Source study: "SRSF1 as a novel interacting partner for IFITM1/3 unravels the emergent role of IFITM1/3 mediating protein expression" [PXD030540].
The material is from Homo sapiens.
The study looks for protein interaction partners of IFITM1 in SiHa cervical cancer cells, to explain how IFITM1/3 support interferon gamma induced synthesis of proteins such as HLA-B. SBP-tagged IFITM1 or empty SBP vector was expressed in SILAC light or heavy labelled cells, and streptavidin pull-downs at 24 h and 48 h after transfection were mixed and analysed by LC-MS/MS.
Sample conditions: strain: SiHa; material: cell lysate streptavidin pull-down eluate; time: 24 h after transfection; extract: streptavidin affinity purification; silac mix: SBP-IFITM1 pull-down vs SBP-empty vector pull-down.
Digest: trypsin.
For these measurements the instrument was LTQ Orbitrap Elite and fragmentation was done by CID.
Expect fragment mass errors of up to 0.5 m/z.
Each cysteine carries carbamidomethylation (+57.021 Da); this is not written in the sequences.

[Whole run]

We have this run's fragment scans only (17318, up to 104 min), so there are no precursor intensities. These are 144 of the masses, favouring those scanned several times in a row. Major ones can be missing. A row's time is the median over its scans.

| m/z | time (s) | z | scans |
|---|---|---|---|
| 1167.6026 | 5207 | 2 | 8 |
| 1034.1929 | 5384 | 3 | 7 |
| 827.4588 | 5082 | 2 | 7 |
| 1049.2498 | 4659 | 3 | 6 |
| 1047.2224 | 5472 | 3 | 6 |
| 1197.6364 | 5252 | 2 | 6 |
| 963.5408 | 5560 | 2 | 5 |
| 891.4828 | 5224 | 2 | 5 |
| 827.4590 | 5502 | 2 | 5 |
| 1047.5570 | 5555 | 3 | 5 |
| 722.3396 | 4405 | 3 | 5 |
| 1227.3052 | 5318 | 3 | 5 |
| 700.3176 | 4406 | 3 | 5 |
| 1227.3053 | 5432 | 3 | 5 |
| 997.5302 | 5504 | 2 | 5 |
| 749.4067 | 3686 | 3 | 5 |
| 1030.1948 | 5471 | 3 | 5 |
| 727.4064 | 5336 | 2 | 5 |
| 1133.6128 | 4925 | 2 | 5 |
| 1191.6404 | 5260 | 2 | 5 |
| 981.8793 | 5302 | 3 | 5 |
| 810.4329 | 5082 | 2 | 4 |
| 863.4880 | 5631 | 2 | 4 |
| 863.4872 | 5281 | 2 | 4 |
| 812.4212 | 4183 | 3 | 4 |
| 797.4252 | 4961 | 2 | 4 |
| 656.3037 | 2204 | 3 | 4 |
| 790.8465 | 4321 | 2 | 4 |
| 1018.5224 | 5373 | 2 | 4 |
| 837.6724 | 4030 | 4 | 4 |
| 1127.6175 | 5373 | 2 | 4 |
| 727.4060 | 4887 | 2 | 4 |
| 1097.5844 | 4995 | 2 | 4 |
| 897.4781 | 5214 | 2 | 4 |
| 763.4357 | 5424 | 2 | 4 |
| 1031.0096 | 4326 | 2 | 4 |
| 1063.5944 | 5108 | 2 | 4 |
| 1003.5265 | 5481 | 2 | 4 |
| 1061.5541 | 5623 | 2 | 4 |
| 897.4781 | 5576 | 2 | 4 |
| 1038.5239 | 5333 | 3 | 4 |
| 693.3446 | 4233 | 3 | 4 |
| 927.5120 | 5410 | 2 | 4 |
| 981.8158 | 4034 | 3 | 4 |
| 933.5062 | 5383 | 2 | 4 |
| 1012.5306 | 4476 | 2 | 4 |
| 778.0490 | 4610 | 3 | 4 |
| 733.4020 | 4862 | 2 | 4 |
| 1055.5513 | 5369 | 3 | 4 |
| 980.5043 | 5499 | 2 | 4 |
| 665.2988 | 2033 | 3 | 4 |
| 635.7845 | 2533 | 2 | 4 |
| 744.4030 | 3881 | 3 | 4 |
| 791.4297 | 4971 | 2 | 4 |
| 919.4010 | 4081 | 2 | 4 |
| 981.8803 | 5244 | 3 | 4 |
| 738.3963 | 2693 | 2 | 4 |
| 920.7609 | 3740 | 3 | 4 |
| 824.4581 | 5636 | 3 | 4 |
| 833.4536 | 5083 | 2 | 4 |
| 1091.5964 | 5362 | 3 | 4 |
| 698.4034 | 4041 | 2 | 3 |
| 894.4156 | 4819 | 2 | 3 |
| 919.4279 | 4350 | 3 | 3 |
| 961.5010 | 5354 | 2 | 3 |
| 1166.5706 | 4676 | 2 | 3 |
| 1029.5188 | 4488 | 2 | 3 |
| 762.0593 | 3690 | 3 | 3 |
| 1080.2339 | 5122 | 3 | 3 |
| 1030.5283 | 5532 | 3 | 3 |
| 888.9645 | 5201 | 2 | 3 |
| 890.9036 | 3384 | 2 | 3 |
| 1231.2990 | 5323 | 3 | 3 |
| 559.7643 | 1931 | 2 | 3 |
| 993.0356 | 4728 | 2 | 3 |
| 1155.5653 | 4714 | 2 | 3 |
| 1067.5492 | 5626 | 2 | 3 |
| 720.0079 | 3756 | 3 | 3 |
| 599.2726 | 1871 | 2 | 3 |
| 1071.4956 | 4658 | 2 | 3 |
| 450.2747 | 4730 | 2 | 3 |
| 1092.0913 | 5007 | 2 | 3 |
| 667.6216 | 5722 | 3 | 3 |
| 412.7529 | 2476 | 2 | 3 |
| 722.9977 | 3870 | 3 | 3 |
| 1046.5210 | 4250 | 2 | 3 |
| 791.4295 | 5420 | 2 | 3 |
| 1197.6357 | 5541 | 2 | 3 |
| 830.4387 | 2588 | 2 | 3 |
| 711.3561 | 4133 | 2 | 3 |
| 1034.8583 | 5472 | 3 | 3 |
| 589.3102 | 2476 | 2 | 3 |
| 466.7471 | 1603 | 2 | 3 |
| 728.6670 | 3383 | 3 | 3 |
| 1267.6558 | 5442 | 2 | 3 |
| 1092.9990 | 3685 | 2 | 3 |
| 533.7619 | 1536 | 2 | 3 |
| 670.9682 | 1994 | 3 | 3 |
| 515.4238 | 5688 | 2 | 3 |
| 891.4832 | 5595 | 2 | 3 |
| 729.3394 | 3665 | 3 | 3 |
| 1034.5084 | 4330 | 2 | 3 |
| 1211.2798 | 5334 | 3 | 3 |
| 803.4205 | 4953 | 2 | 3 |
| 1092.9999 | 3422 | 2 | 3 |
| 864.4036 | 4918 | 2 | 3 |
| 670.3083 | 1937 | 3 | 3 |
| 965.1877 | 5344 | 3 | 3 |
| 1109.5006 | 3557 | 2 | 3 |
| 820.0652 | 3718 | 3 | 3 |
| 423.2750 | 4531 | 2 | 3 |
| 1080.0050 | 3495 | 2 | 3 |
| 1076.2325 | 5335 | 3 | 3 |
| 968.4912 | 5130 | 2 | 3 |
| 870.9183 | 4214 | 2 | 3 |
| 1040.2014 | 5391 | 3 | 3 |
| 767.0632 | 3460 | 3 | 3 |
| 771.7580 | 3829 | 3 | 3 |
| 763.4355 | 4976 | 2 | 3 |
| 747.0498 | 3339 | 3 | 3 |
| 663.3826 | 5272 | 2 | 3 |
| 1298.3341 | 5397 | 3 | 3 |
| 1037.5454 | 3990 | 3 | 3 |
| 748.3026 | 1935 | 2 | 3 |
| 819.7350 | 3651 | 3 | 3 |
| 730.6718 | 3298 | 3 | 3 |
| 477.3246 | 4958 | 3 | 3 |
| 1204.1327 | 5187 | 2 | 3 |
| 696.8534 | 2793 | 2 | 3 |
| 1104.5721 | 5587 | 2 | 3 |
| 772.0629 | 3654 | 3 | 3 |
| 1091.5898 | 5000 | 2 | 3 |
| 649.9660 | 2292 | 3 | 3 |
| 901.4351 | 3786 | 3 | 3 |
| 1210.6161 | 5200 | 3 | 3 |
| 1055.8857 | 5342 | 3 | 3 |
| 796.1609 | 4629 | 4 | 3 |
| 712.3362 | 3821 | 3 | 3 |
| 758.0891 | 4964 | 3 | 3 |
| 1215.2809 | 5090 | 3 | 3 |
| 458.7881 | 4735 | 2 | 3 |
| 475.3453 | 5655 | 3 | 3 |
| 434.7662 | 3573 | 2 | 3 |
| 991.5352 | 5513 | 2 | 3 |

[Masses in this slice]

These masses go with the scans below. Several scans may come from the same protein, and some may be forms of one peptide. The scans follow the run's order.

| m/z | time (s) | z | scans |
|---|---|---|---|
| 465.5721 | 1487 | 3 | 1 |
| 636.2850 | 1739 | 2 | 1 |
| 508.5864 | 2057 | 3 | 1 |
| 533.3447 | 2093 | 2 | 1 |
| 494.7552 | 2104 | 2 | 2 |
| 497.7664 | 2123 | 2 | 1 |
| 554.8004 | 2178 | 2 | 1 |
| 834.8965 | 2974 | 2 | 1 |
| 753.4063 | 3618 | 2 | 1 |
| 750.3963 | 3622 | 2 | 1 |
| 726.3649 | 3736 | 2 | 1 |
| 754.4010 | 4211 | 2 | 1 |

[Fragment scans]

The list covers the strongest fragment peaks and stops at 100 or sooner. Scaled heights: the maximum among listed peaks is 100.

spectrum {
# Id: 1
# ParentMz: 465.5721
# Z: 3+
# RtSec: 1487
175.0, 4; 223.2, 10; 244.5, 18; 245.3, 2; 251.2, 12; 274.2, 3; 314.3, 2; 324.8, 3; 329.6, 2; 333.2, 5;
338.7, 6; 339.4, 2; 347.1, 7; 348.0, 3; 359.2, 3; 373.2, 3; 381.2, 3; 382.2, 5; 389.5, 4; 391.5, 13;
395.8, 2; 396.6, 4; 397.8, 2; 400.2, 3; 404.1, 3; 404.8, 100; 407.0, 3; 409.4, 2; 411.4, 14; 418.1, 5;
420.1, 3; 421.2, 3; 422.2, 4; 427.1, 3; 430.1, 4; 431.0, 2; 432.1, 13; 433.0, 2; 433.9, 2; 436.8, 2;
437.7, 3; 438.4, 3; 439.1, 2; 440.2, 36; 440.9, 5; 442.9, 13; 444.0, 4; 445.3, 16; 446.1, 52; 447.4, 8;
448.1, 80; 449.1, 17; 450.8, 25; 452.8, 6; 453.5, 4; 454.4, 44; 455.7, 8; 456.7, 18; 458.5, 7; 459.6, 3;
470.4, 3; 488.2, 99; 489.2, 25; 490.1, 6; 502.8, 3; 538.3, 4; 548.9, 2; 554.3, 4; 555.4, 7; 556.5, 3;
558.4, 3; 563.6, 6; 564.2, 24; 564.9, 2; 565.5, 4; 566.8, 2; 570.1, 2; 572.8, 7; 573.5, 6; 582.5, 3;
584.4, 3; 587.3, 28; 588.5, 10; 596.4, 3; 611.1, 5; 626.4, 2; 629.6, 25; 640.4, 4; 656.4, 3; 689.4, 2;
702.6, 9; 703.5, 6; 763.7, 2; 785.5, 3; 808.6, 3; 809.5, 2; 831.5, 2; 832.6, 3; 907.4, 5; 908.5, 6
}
Peaks accounted for: 175.0 y1, 274.2 y2, 907.4 y7, 454.4 y7++, 359.2 b3, 488.2 b4, 908.5 b7, 445.3 y7-H2O++, 244.5 y4++ or b4++, 489.2 b4 13C
Proposed sequence: ETQEYTRNVVR, probability 90%
From: E3 ubiquitin-protein ligase UBR3 (UBR3, Q6ZT12)

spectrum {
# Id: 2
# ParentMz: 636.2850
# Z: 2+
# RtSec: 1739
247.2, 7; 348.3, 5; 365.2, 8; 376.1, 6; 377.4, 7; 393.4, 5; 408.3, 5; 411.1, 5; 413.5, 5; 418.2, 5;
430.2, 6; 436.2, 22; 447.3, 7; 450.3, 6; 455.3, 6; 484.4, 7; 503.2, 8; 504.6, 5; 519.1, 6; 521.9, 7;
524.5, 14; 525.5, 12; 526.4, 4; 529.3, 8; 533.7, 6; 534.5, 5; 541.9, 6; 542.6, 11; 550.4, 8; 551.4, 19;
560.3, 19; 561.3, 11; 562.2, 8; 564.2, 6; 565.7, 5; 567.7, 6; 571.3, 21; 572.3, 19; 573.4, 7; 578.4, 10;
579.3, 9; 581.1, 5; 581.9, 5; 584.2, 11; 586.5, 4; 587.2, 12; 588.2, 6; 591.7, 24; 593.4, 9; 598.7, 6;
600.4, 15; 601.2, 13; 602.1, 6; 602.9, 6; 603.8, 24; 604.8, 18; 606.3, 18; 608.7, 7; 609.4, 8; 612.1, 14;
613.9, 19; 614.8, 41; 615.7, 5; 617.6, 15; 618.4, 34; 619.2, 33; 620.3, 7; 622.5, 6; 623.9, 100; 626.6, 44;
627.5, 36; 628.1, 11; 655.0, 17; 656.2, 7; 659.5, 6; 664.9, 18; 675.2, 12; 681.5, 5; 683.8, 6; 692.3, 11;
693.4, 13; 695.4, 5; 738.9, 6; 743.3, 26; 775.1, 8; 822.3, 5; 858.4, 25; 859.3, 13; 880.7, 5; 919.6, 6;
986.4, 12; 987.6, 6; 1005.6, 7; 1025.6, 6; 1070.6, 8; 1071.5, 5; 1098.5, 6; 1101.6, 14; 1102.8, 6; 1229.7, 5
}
Peaks accounted for: 484.4 y4, 571.3 y5, 743.3 y7, 858.4 y8, 986.4 y9, 1101.6 y10, 551.4 y10++, 529.3 b5, 628.1 precursor-NH3++, 859.3 y8 13C, 987.6 y9 13C, 1102.8 y10 13C
Proposed sequence: VADQDGDSMATR(+6), probability 90%
From: Reticulocalbin-3 (RCN3, Q96D15)

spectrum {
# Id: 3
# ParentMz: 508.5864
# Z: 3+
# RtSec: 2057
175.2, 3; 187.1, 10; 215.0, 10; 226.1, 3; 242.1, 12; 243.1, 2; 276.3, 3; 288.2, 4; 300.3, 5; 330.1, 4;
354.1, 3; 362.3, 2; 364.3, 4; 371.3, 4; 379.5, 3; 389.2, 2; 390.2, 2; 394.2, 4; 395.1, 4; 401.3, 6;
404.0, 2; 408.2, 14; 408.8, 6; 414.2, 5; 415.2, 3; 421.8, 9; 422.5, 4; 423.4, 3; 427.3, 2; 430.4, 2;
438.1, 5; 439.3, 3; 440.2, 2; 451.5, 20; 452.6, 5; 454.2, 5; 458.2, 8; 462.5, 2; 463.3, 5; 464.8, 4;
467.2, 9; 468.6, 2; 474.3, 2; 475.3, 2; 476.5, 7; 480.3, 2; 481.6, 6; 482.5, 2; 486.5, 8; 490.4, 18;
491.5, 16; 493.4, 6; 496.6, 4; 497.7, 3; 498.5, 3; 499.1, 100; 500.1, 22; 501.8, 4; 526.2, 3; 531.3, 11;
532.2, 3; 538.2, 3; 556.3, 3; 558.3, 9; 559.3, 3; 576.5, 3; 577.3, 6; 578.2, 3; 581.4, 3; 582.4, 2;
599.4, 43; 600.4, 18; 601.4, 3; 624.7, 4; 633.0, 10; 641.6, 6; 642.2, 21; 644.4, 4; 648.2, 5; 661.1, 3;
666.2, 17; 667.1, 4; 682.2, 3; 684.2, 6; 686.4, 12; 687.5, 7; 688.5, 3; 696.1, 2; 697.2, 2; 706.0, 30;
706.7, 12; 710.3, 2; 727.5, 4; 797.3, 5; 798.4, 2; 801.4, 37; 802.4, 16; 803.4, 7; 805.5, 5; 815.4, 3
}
Peaks accounted for: 666.2 y5, 797.3 y6, 706.0 y11++, 499.1 b4, 215.0 a2, 500.1 b4 13C, 667.1 y5 13C, 798.4 y6 13C
Proposed sequence: LEQKIDMDEKM(ox)K, probability 95%
From: Rho guanine nucleotide exchange factor TIAM1 (TIAM1, Q13009)

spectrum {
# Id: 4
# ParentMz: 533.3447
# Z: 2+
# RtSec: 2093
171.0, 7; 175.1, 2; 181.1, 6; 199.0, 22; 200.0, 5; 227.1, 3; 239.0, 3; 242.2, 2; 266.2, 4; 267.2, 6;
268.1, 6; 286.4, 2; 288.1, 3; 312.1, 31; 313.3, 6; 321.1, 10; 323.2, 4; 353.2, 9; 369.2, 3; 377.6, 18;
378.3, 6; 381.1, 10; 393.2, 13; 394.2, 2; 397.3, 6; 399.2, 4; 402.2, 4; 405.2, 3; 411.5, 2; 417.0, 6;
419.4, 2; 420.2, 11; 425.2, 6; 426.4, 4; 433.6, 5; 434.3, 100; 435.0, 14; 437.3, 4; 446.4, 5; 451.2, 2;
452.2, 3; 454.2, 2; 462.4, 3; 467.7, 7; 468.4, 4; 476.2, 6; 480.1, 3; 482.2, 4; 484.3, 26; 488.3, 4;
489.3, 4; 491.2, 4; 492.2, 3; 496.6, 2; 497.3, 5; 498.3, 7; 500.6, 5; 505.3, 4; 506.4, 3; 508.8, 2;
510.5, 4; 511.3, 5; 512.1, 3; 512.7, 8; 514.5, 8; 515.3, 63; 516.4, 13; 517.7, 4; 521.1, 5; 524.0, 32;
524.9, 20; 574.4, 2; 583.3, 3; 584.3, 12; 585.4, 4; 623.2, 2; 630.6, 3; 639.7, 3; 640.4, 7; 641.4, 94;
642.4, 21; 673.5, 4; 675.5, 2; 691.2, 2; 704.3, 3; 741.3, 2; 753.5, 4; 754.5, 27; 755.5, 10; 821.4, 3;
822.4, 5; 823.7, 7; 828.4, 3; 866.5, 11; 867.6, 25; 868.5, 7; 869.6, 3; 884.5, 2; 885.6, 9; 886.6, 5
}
Peaks accounted for: 393.2 y3, 584.3 y5, 641.4 y6, 754.5 y7, 867.6 y8, 434.3 y8++, 484.3 y9++, 199.0 b2, 312.1 b3, 673.5 b7, 885.6 b9, 753.5 b8-NH3, 397.3 a4, 524.0 precursor-H2O++, 394.2 y3 13C, 585.4 y5 13C, 642.4 y6 13C, 755.5 y7 13C, 886.6 b9 13C
Proposed sequence: VVLIGGK(+6)PDR(+6), probability 99%
From: Heterogeneous nuclear ribonucleoprotein K (HNRNPK, P61978)

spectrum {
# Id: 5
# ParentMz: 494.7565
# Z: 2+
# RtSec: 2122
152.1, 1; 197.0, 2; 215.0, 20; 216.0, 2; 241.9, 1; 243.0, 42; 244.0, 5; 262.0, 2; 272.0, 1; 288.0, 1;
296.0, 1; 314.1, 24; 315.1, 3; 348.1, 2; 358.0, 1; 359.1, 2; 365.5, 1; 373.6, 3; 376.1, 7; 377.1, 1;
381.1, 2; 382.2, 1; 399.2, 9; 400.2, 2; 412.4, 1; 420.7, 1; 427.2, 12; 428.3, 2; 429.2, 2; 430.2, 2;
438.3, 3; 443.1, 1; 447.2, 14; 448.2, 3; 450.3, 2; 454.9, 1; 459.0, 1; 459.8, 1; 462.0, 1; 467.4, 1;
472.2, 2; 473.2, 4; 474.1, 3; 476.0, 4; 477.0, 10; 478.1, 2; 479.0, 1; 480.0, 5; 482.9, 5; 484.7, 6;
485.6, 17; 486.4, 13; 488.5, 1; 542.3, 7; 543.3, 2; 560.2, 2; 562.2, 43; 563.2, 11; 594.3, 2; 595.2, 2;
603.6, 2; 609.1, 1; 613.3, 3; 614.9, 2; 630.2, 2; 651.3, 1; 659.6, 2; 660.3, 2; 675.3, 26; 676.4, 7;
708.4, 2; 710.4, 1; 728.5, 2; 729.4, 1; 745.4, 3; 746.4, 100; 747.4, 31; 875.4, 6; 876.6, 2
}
Peaks accounted for: 376.1 y3, 447.2 y4, 562.2 y5, 675.3 y6, 746.4 y7, 373.6 y7++, 875.4 y8, 438.3 y8++, 243.0 b2, 314.1 b3, 427.2 b4, 542.3 b5, 613.3 b6, 399.2 a4, 215.0 a2 or y4-H2O++, 485.6 precursor-H2O++, 377.1 y3 13C, 428.3 b4 13C, 448.2 y4 13C, 543.3 b5 13C, 563.2 y5 13C, 676.4 y6 13C, 747.4 y7 13C, 876.6 y8 13C
Proposed sequence: LEALDANSR, probability 99%
From: Clathrin light chain A (CLTA, P09496)

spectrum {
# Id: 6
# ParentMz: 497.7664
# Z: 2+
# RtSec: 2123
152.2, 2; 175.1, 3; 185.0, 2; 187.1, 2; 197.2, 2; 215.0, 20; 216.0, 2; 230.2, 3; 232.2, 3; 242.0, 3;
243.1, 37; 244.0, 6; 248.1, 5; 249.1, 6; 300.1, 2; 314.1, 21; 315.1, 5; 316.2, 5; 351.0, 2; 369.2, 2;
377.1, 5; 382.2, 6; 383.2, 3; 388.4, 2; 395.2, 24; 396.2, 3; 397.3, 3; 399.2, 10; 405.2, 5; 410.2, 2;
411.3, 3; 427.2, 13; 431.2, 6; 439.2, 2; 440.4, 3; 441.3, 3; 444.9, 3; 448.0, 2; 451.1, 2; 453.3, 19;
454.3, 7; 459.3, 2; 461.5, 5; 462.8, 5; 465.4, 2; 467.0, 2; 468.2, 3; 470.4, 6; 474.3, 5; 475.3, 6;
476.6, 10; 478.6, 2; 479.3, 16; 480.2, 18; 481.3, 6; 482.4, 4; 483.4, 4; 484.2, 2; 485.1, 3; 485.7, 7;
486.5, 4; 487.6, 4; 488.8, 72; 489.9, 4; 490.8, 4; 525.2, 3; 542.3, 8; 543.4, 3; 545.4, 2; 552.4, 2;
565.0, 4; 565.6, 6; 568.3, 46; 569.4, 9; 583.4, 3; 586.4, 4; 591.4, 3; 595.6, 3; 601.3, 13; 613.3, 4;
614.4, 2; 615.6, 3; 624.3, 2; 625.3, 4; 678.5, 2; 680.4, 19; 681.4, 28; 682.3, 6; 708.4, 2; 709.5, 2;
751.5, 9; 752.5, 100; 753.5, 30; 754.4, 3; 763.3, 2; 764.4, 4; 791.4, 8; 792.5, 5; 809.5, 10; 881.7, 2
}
Compared with scan 5, the neutral mass is about 6.02 Da heavier. Recurring here: scan 5's b2, b3, b4, b5 and b6. Shifted by that mass: scan 5's y3 to 382.2, y4 to 453.3, y5 to 568.3, y6 to 681.4, y7 to 752.5.
Peaks accounted for: 382.2 y3, 453.3 y4, 568.3 y5, 681.4 y6, 752.5 y7, 243.1 b2, 314.1 b3, 427.2 b4, 542.3 b5, 613.3 b6, 215.0 a2, 488.8 precursor-H2O++, 454.3 y4 13C, 543.4 b5 13C, 569.4 y5 13C, 614.4 b6 13C, 682.3 y6 13C, 753.5 y7 13C
Proposed sequence: LEALDANSR(+6), probability 99%
From: Clathrin light chain A (CLTA, P09496)

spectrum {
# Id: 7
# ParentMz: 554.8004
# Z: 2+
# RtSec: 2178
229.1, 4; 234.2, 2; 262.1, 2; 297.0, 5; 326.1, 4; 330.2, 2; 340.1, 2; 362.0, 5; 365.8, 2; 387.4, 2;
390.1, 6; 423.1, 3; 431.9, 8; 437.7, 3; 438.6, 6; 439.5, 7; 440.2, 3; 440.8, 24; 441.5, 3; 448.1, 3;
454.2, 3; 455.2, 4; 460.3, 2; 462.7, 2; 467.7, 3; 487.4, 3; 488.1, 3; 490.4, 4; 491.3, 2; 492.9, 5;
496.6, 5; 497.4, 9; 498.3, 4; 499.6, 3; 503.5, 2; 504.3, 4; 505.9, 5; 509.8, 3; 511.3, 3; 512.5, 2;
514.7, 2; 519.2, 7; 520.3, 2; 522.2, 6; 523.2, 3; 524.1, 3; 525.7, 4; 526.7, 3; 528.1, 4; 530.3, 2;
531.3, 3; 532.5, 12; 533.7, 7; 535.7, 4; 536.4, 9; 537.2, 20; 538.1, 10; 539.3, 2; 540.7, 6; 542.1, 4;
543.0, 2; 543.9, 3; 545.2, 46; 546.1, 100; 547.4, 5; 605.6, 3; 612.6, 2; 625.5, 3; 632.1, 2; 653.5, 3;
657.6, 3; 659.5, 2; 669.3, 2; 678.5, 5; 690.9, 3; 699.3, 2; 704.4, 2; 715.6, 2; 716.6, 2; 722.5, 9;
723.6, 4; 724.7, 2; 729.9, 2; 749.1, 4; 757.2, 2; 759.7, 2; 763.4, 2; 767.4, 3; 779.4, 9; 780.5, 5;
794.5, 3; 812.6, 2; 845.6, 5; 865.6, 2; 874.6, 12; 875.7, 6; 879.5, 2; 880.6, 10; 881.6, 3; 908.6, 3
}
Peaks accounted for: 497.4 y5, 625.5 y6, 722.5 y7, 779.4 y8, 880.6 y9, 440.8 y9++, 229.1 b2, 699.3 b7, 704.4 y7-H2O, 431.9 y9-H2O++, 794.5 b8-H2O, 546.1 precursor-H2O++, 723.6 y7 13C, 780.5 y8 13C
Proposed sequence: LDTGPQSLSGK(+6), probability 99%
From: General transcription factor IIF subunit 1 (GTF2F1, P35269)

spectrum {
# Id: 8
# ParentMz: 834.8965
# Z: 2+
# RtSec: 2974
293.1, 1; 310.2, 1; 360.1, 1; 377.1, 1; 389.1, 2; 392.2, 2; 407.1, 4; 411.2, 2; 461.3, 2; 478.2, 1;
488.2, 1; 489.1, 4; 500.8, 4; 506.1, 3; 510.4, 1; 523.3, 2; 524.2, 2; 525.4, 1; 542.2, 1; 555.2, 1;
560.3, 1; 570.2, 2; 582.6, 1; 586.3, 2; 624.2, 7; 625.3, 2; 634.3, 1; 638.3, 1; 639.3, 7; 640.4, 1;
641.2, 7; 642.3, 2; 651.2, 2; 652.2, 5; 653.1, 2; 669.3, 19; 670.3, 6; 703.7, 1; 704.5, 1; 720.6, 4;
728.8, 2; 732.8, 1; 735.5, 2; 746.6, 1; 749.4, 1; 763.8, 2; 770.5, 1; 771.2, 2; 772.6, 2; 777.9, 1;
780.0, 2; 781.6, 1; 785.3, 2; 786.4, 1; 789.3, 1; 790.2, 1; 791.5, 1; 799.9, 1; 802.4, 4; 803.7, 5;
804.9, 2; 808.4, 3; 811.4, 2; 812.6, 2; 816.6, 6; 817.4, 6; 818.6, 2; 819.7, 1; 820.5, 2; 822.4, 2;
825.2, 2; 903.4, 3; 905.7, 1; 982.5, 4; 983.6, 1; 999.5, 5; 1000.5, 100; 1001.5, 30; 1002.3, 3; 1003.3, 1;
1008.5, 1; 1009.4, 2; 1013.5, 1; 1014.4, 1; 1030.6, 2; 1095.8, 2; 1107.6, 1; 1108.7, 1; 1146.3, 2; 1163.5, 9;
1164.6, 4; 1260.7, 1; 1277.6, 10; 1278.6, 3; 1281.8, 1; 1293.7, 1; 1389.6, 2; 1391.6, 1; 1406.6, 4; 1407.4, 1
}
Peaks accounted for: 411.2 y3, 524.2 y4, 639.3 y5, 802.4 y6, 903.4 y7, 1000.5 y8, 500.8 y8++, 1163.5 y9, 1277.6 y10, 1406.6 y11, 392.2 b3, 506.1 b4, 669.3 b5, 982.5 y8-H2O, 489.1 b4-NH3, 652.2 b5-NH3, 641.2 a5, 640.4 y5 13C, 653.1 b5-NH3 13C, 670.3 b5 13C, 983.6 y8-H2O 13C, 1001.5 y8 13C, 1164.6 y9 13C, 1278.6 y10 13C, 1407.4 y11 13C
Proposed sequence: VYENYPTYDLTER(+6), probability 99%
From: Protein DEK (DEK, P35659)

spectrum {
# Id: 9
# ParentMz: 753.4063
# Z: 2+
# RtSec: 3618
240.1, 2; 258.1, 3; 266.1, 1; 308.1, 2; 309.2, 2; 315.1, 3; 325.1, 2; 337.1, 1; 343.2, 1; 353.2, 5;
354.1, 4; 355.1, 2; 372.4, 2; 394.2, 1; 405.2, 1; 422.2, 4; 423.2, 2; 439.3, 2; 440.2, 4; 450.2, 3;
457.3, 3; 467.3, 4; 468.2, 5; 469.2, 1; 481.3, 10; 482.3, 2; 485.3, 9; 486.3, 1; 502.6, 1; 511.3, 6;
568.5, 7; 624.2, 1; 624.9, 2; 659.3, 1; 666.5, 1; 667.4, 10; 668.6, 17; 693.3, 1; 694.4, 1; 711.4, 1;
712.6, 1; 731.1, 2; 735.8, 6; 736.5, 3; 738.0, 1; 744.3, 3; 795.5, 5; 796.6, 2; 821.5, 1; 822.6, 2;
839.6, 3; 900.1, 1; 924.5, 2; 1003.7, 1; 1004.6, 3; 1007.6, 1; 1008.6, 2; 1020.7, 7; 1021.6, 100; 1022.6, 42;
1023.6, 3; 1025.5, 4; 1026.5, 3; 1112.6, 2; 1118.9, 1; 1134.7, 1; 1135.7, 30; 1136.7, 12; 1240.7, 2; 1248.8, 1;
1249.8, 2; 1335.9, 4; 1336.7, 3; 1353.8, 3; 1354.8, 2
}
Peaks accounted for: 481.3 y4, 667.4 y5, 795.5 y6, 1021.6 y8, 511.3 y8++, 1135.7 y9, 568.5 y9++, 624.9 y10++, 668.6 y11++, 258.1 b3, 485.3 b5, 839.6 b8, 1025.5 b9, 1240.7 b11, 1353.8 b12, 1004.6 y8-NH3, 240.1 b3-H2O, 353.2 b4-H2O, 467.3 b5-H2O, 468.2 b5-NH3, 1008.6 b9-NH3, 457.3 a5, 469.2 b5-NH3 13C, 482.3 y4 13C, 486.3 b5 13C, 796.6 y6 13C, 1022.6 y8 13C, 1026.5 b9 13C, 1136.7 y9 13C, 1354.8 b12 13C
Proposed sequence: GISLNPEQWSQLK(+6), probability 99%
From: Activated RNA polymerase II transcriptional coactivator p15 (SUB1, P53999)

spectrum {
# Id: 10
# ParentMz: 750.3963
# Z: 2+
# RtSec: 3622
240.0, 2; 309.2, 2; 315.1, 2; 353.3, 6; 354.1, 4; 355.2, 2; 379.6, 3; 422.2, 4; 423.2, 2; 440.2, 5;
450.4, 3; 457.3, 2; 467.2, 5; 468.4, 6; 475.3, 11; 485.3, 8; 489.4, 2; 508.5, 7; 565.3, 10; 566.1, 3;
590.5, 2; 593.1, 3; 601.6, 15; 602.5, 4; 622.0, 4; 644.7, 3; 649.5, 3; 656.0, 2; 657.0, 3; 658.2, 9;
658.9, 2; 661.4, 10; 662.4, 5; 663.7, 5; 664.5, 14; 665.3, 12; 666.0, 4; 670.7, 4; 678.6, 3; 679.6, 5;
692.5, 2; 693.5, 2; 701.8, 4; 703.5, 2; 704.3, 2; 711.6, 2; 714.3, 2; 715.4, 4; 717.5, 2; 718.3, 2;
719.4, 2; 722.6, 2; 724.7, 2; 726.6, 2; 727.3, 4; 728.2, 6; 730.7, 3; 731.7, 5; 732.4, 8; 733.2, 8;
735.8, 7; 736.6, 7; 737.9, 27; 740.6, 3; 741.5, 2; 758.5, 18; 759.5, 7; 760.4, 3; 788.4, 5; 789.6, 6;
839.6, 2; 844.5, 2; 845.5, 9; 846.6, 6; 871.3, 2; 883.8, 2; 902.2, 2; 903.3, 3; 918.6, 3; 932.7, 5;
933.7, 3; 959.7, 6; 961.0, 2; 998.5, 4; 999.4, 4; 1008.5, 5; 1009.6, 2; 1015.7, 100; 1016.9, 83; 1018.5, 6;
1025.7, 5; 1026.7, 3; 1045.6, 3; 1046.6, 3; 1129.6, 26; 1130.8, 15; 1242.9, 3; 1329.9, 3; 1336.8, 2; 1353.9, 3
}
Compared with scan 9, this peptide measures about 6.02 Da lighter. The peaks in common include scan 9's b5, b8 and b12. Shifted by that mass: that scan's y4 to 475.3, y5 to 661.4, y6 to 789.6, y8 to 1015.7, y9 to 1129.6.
Peaks accounted for: 475.3 y4, 661.4 y5, 789.6 y6, 918.6 y7, 1015.7 y8, 1129.6 y9, 1329.9 y11, 485.3 b5, 839.6 b8, 1353.9 b12, 998.5 y8-NH3, 353.3 b4-H2O, 467.2 b5-H2O, 468.4 b5-NH3, 1008.5 b9-NH3, 1336.8 b12-NH3, 565.3 b6-NH3 or y9++, 662.4 y5 13C, 1009.6 b9-NH3 13C, 1130.8 y9 13C
Proposed sequence: GISLNPEQWSQLK, probability 99%
From: Activated RNA polymerase II transcriptional coactivator p15 (SUB1, P53999)

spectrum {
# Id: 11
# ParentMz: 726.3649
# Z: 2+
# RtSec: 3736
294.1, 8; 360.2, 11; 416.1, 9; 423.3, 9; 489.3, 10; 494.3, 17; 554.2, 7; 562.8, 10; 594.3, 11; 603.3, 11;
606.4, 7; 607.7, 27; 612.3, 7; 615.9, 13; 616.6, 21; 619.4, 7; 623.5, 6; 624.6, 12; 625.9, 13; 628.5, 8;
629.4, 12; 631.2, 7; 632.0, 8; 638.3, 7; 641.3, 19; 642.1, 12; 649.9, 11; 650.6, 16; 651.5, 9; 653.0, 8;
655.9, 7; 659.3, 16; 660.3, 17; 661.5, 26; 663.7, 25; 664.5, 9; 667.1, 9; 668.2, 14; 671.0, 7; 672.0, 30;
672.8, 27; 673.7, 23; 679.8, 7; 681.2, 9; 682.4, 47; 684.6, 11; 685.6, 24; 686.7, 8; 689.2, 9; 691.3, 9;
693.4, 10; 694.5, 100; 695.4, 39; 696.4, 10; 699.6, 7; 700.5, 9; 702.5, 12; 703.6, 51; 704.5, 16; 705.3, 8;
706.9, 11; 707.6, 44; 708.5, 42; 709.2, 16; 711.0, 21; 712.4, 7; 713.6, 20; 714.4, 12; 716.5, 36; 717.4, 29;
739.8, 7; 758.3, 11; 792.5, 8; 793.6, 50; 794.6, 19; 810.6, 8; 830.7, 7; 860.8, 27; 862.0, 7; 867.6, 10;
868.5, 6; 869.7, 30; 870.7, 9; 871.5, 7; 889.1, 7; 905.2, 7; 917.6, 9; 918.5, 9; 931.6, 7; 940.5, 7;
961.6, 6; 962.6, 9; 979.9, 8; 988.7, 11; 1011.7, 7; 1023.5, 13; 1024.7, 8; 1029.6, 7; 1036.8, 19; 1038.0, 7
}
Peaks accounted for: 423.3 y3, 494.3 y4, 607.7 y5, 694.5 y6, 793.6 y7, 1036.8 y9, 416.1 b5, 659.3 b7, 758.3 b8, 1029.6 b11, 961.6 y8-H2O, 641.3 b7-H2O, 940.5 b10-H2O, 695.4 y6 13C, 794.6 y7 13C, 1038.0 y9 13C
Proposed sequence: AGDGDGWVSLAELR(+6), probability 99%
From: Reticulocalbin-3 (RCN3, Q96D15)

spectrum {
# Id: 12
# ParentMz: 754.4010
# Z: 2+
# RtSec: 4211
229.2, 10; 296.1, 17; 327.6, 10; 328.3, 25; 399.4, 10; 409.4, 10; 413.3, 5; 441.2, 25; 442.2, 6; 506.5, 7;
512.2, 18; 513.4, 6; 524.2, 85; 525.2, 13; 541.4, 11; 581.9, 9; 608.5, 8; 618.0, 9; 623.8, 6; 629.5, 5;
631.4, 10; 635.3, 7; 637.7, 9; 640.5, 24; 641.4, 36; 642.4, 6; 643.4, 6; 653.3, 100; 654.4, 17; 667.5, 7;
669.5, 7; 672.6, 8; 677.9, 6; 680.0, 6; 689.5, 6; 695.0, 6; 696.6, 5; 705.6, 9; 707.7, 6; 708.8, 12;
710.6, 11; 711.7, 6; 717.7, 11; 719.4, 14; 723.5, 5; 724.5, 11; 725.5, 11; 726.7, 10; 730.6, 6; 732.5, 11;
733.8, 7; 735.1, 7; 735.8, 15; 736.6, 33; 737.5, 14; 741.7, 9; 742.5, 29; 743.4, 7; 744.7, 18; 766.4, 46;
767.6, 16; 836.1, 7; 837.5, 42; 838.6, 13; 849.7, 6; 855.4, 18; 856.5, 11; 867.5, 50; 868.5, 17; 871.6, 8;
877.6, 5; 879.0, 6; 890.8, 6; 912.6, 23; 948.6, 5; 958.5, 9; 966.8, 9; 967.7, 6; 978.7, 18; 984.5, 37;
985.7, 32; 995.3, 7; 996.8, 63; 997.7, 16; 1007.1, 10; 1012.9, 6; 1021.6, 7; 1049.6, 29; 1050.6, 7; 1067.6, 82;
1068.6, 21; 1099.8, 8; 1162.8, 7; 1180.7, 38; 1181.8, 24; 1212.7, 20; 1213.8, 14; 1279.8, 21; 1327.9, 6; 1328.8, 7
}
Peaks accounted for: 296.1 y2, 409.4 y3, 524.2 y4, 653.3 y5, 766.4 y6, 867.5 y7, 996.8 y8, 1067.6 y9, 1180.7 y10, 1279.8 y11, 640.5 y11++, 229.2 b2, 328.3 b3, 441.2 b4, 512.2 b5, 641.4 b6, 742.5 b7, 855.4 b8, 984.5 b9, 1212.7 b11, 635.3 y5-H2O, 1049.6 y9-H2O, 724.5 b7-H2O, 837.5 b8-H2O, 413.3 a4, 442.2 b4 13C, 513.4 b5 13C, 525.2 y4 13C, 642.4 b6 13C, 654.4 y5 13C, 743.4 b7 13C, 767.6 y6 13C, 838.6 b8-H2O 13C, 856.5 b8 13C, 868.5 y7 13C, 997.7 y8 13C, 1068.6 y9 13C, 1181.8 y10 13C, 1213.8 b11 13C
Proposed sequence: DIVIAETLEDLDR(+6), probability 99%
From: Reticulocalbin-3 (RCN3, Q96D15)

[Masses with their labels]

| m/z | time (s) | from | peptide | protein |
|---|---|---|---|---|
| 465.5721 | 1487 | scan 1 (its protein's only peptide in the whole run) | ETQEYTRNVVR | UBR3 (rests on one peptide) |
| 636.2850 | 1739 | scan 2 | VADQDGDSMATR(+6) | RCN3 |
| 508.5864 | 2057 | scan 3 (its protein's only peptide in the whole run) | LEQKIDMDEKM(ox)K | TIAM1 (rests on one peptide) |
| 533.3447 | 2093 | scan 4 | VVLIGGK(+6)PDR(+6) | HNRNPK |
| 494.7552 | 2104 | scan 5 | LEALDANSR | CLTA |
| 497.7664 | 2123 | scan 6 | LEALDANSR(+6) | CLTA |
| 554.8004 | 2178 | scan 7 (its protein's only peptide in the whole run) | LDTGPQSLSGK(+6) | GTF2F1 (rests on one peptide) |
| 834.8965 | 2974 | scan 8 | VYENYPTYDLTER(+6) | DEK |
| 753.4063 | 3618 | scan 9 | GISLNPEQWSQLK(+6) | SUB1 |
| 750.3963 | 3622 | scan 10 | GISLNPEQWSQLK | SUB1 |
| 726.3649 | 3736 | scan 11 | AGDGDGWVSLAELR(+6) | RCN3 |
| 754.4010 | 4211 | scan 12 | DIVIAETLEDLDR(+6) | RCN3 |

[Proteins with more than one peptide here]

- Scans 2, 11 and 12: 3 peptides of Reticulocalbin-3 (RCN3, Q96D15). These scans cover residues 90-103, 174-185 and 202-214 of its 328 residues.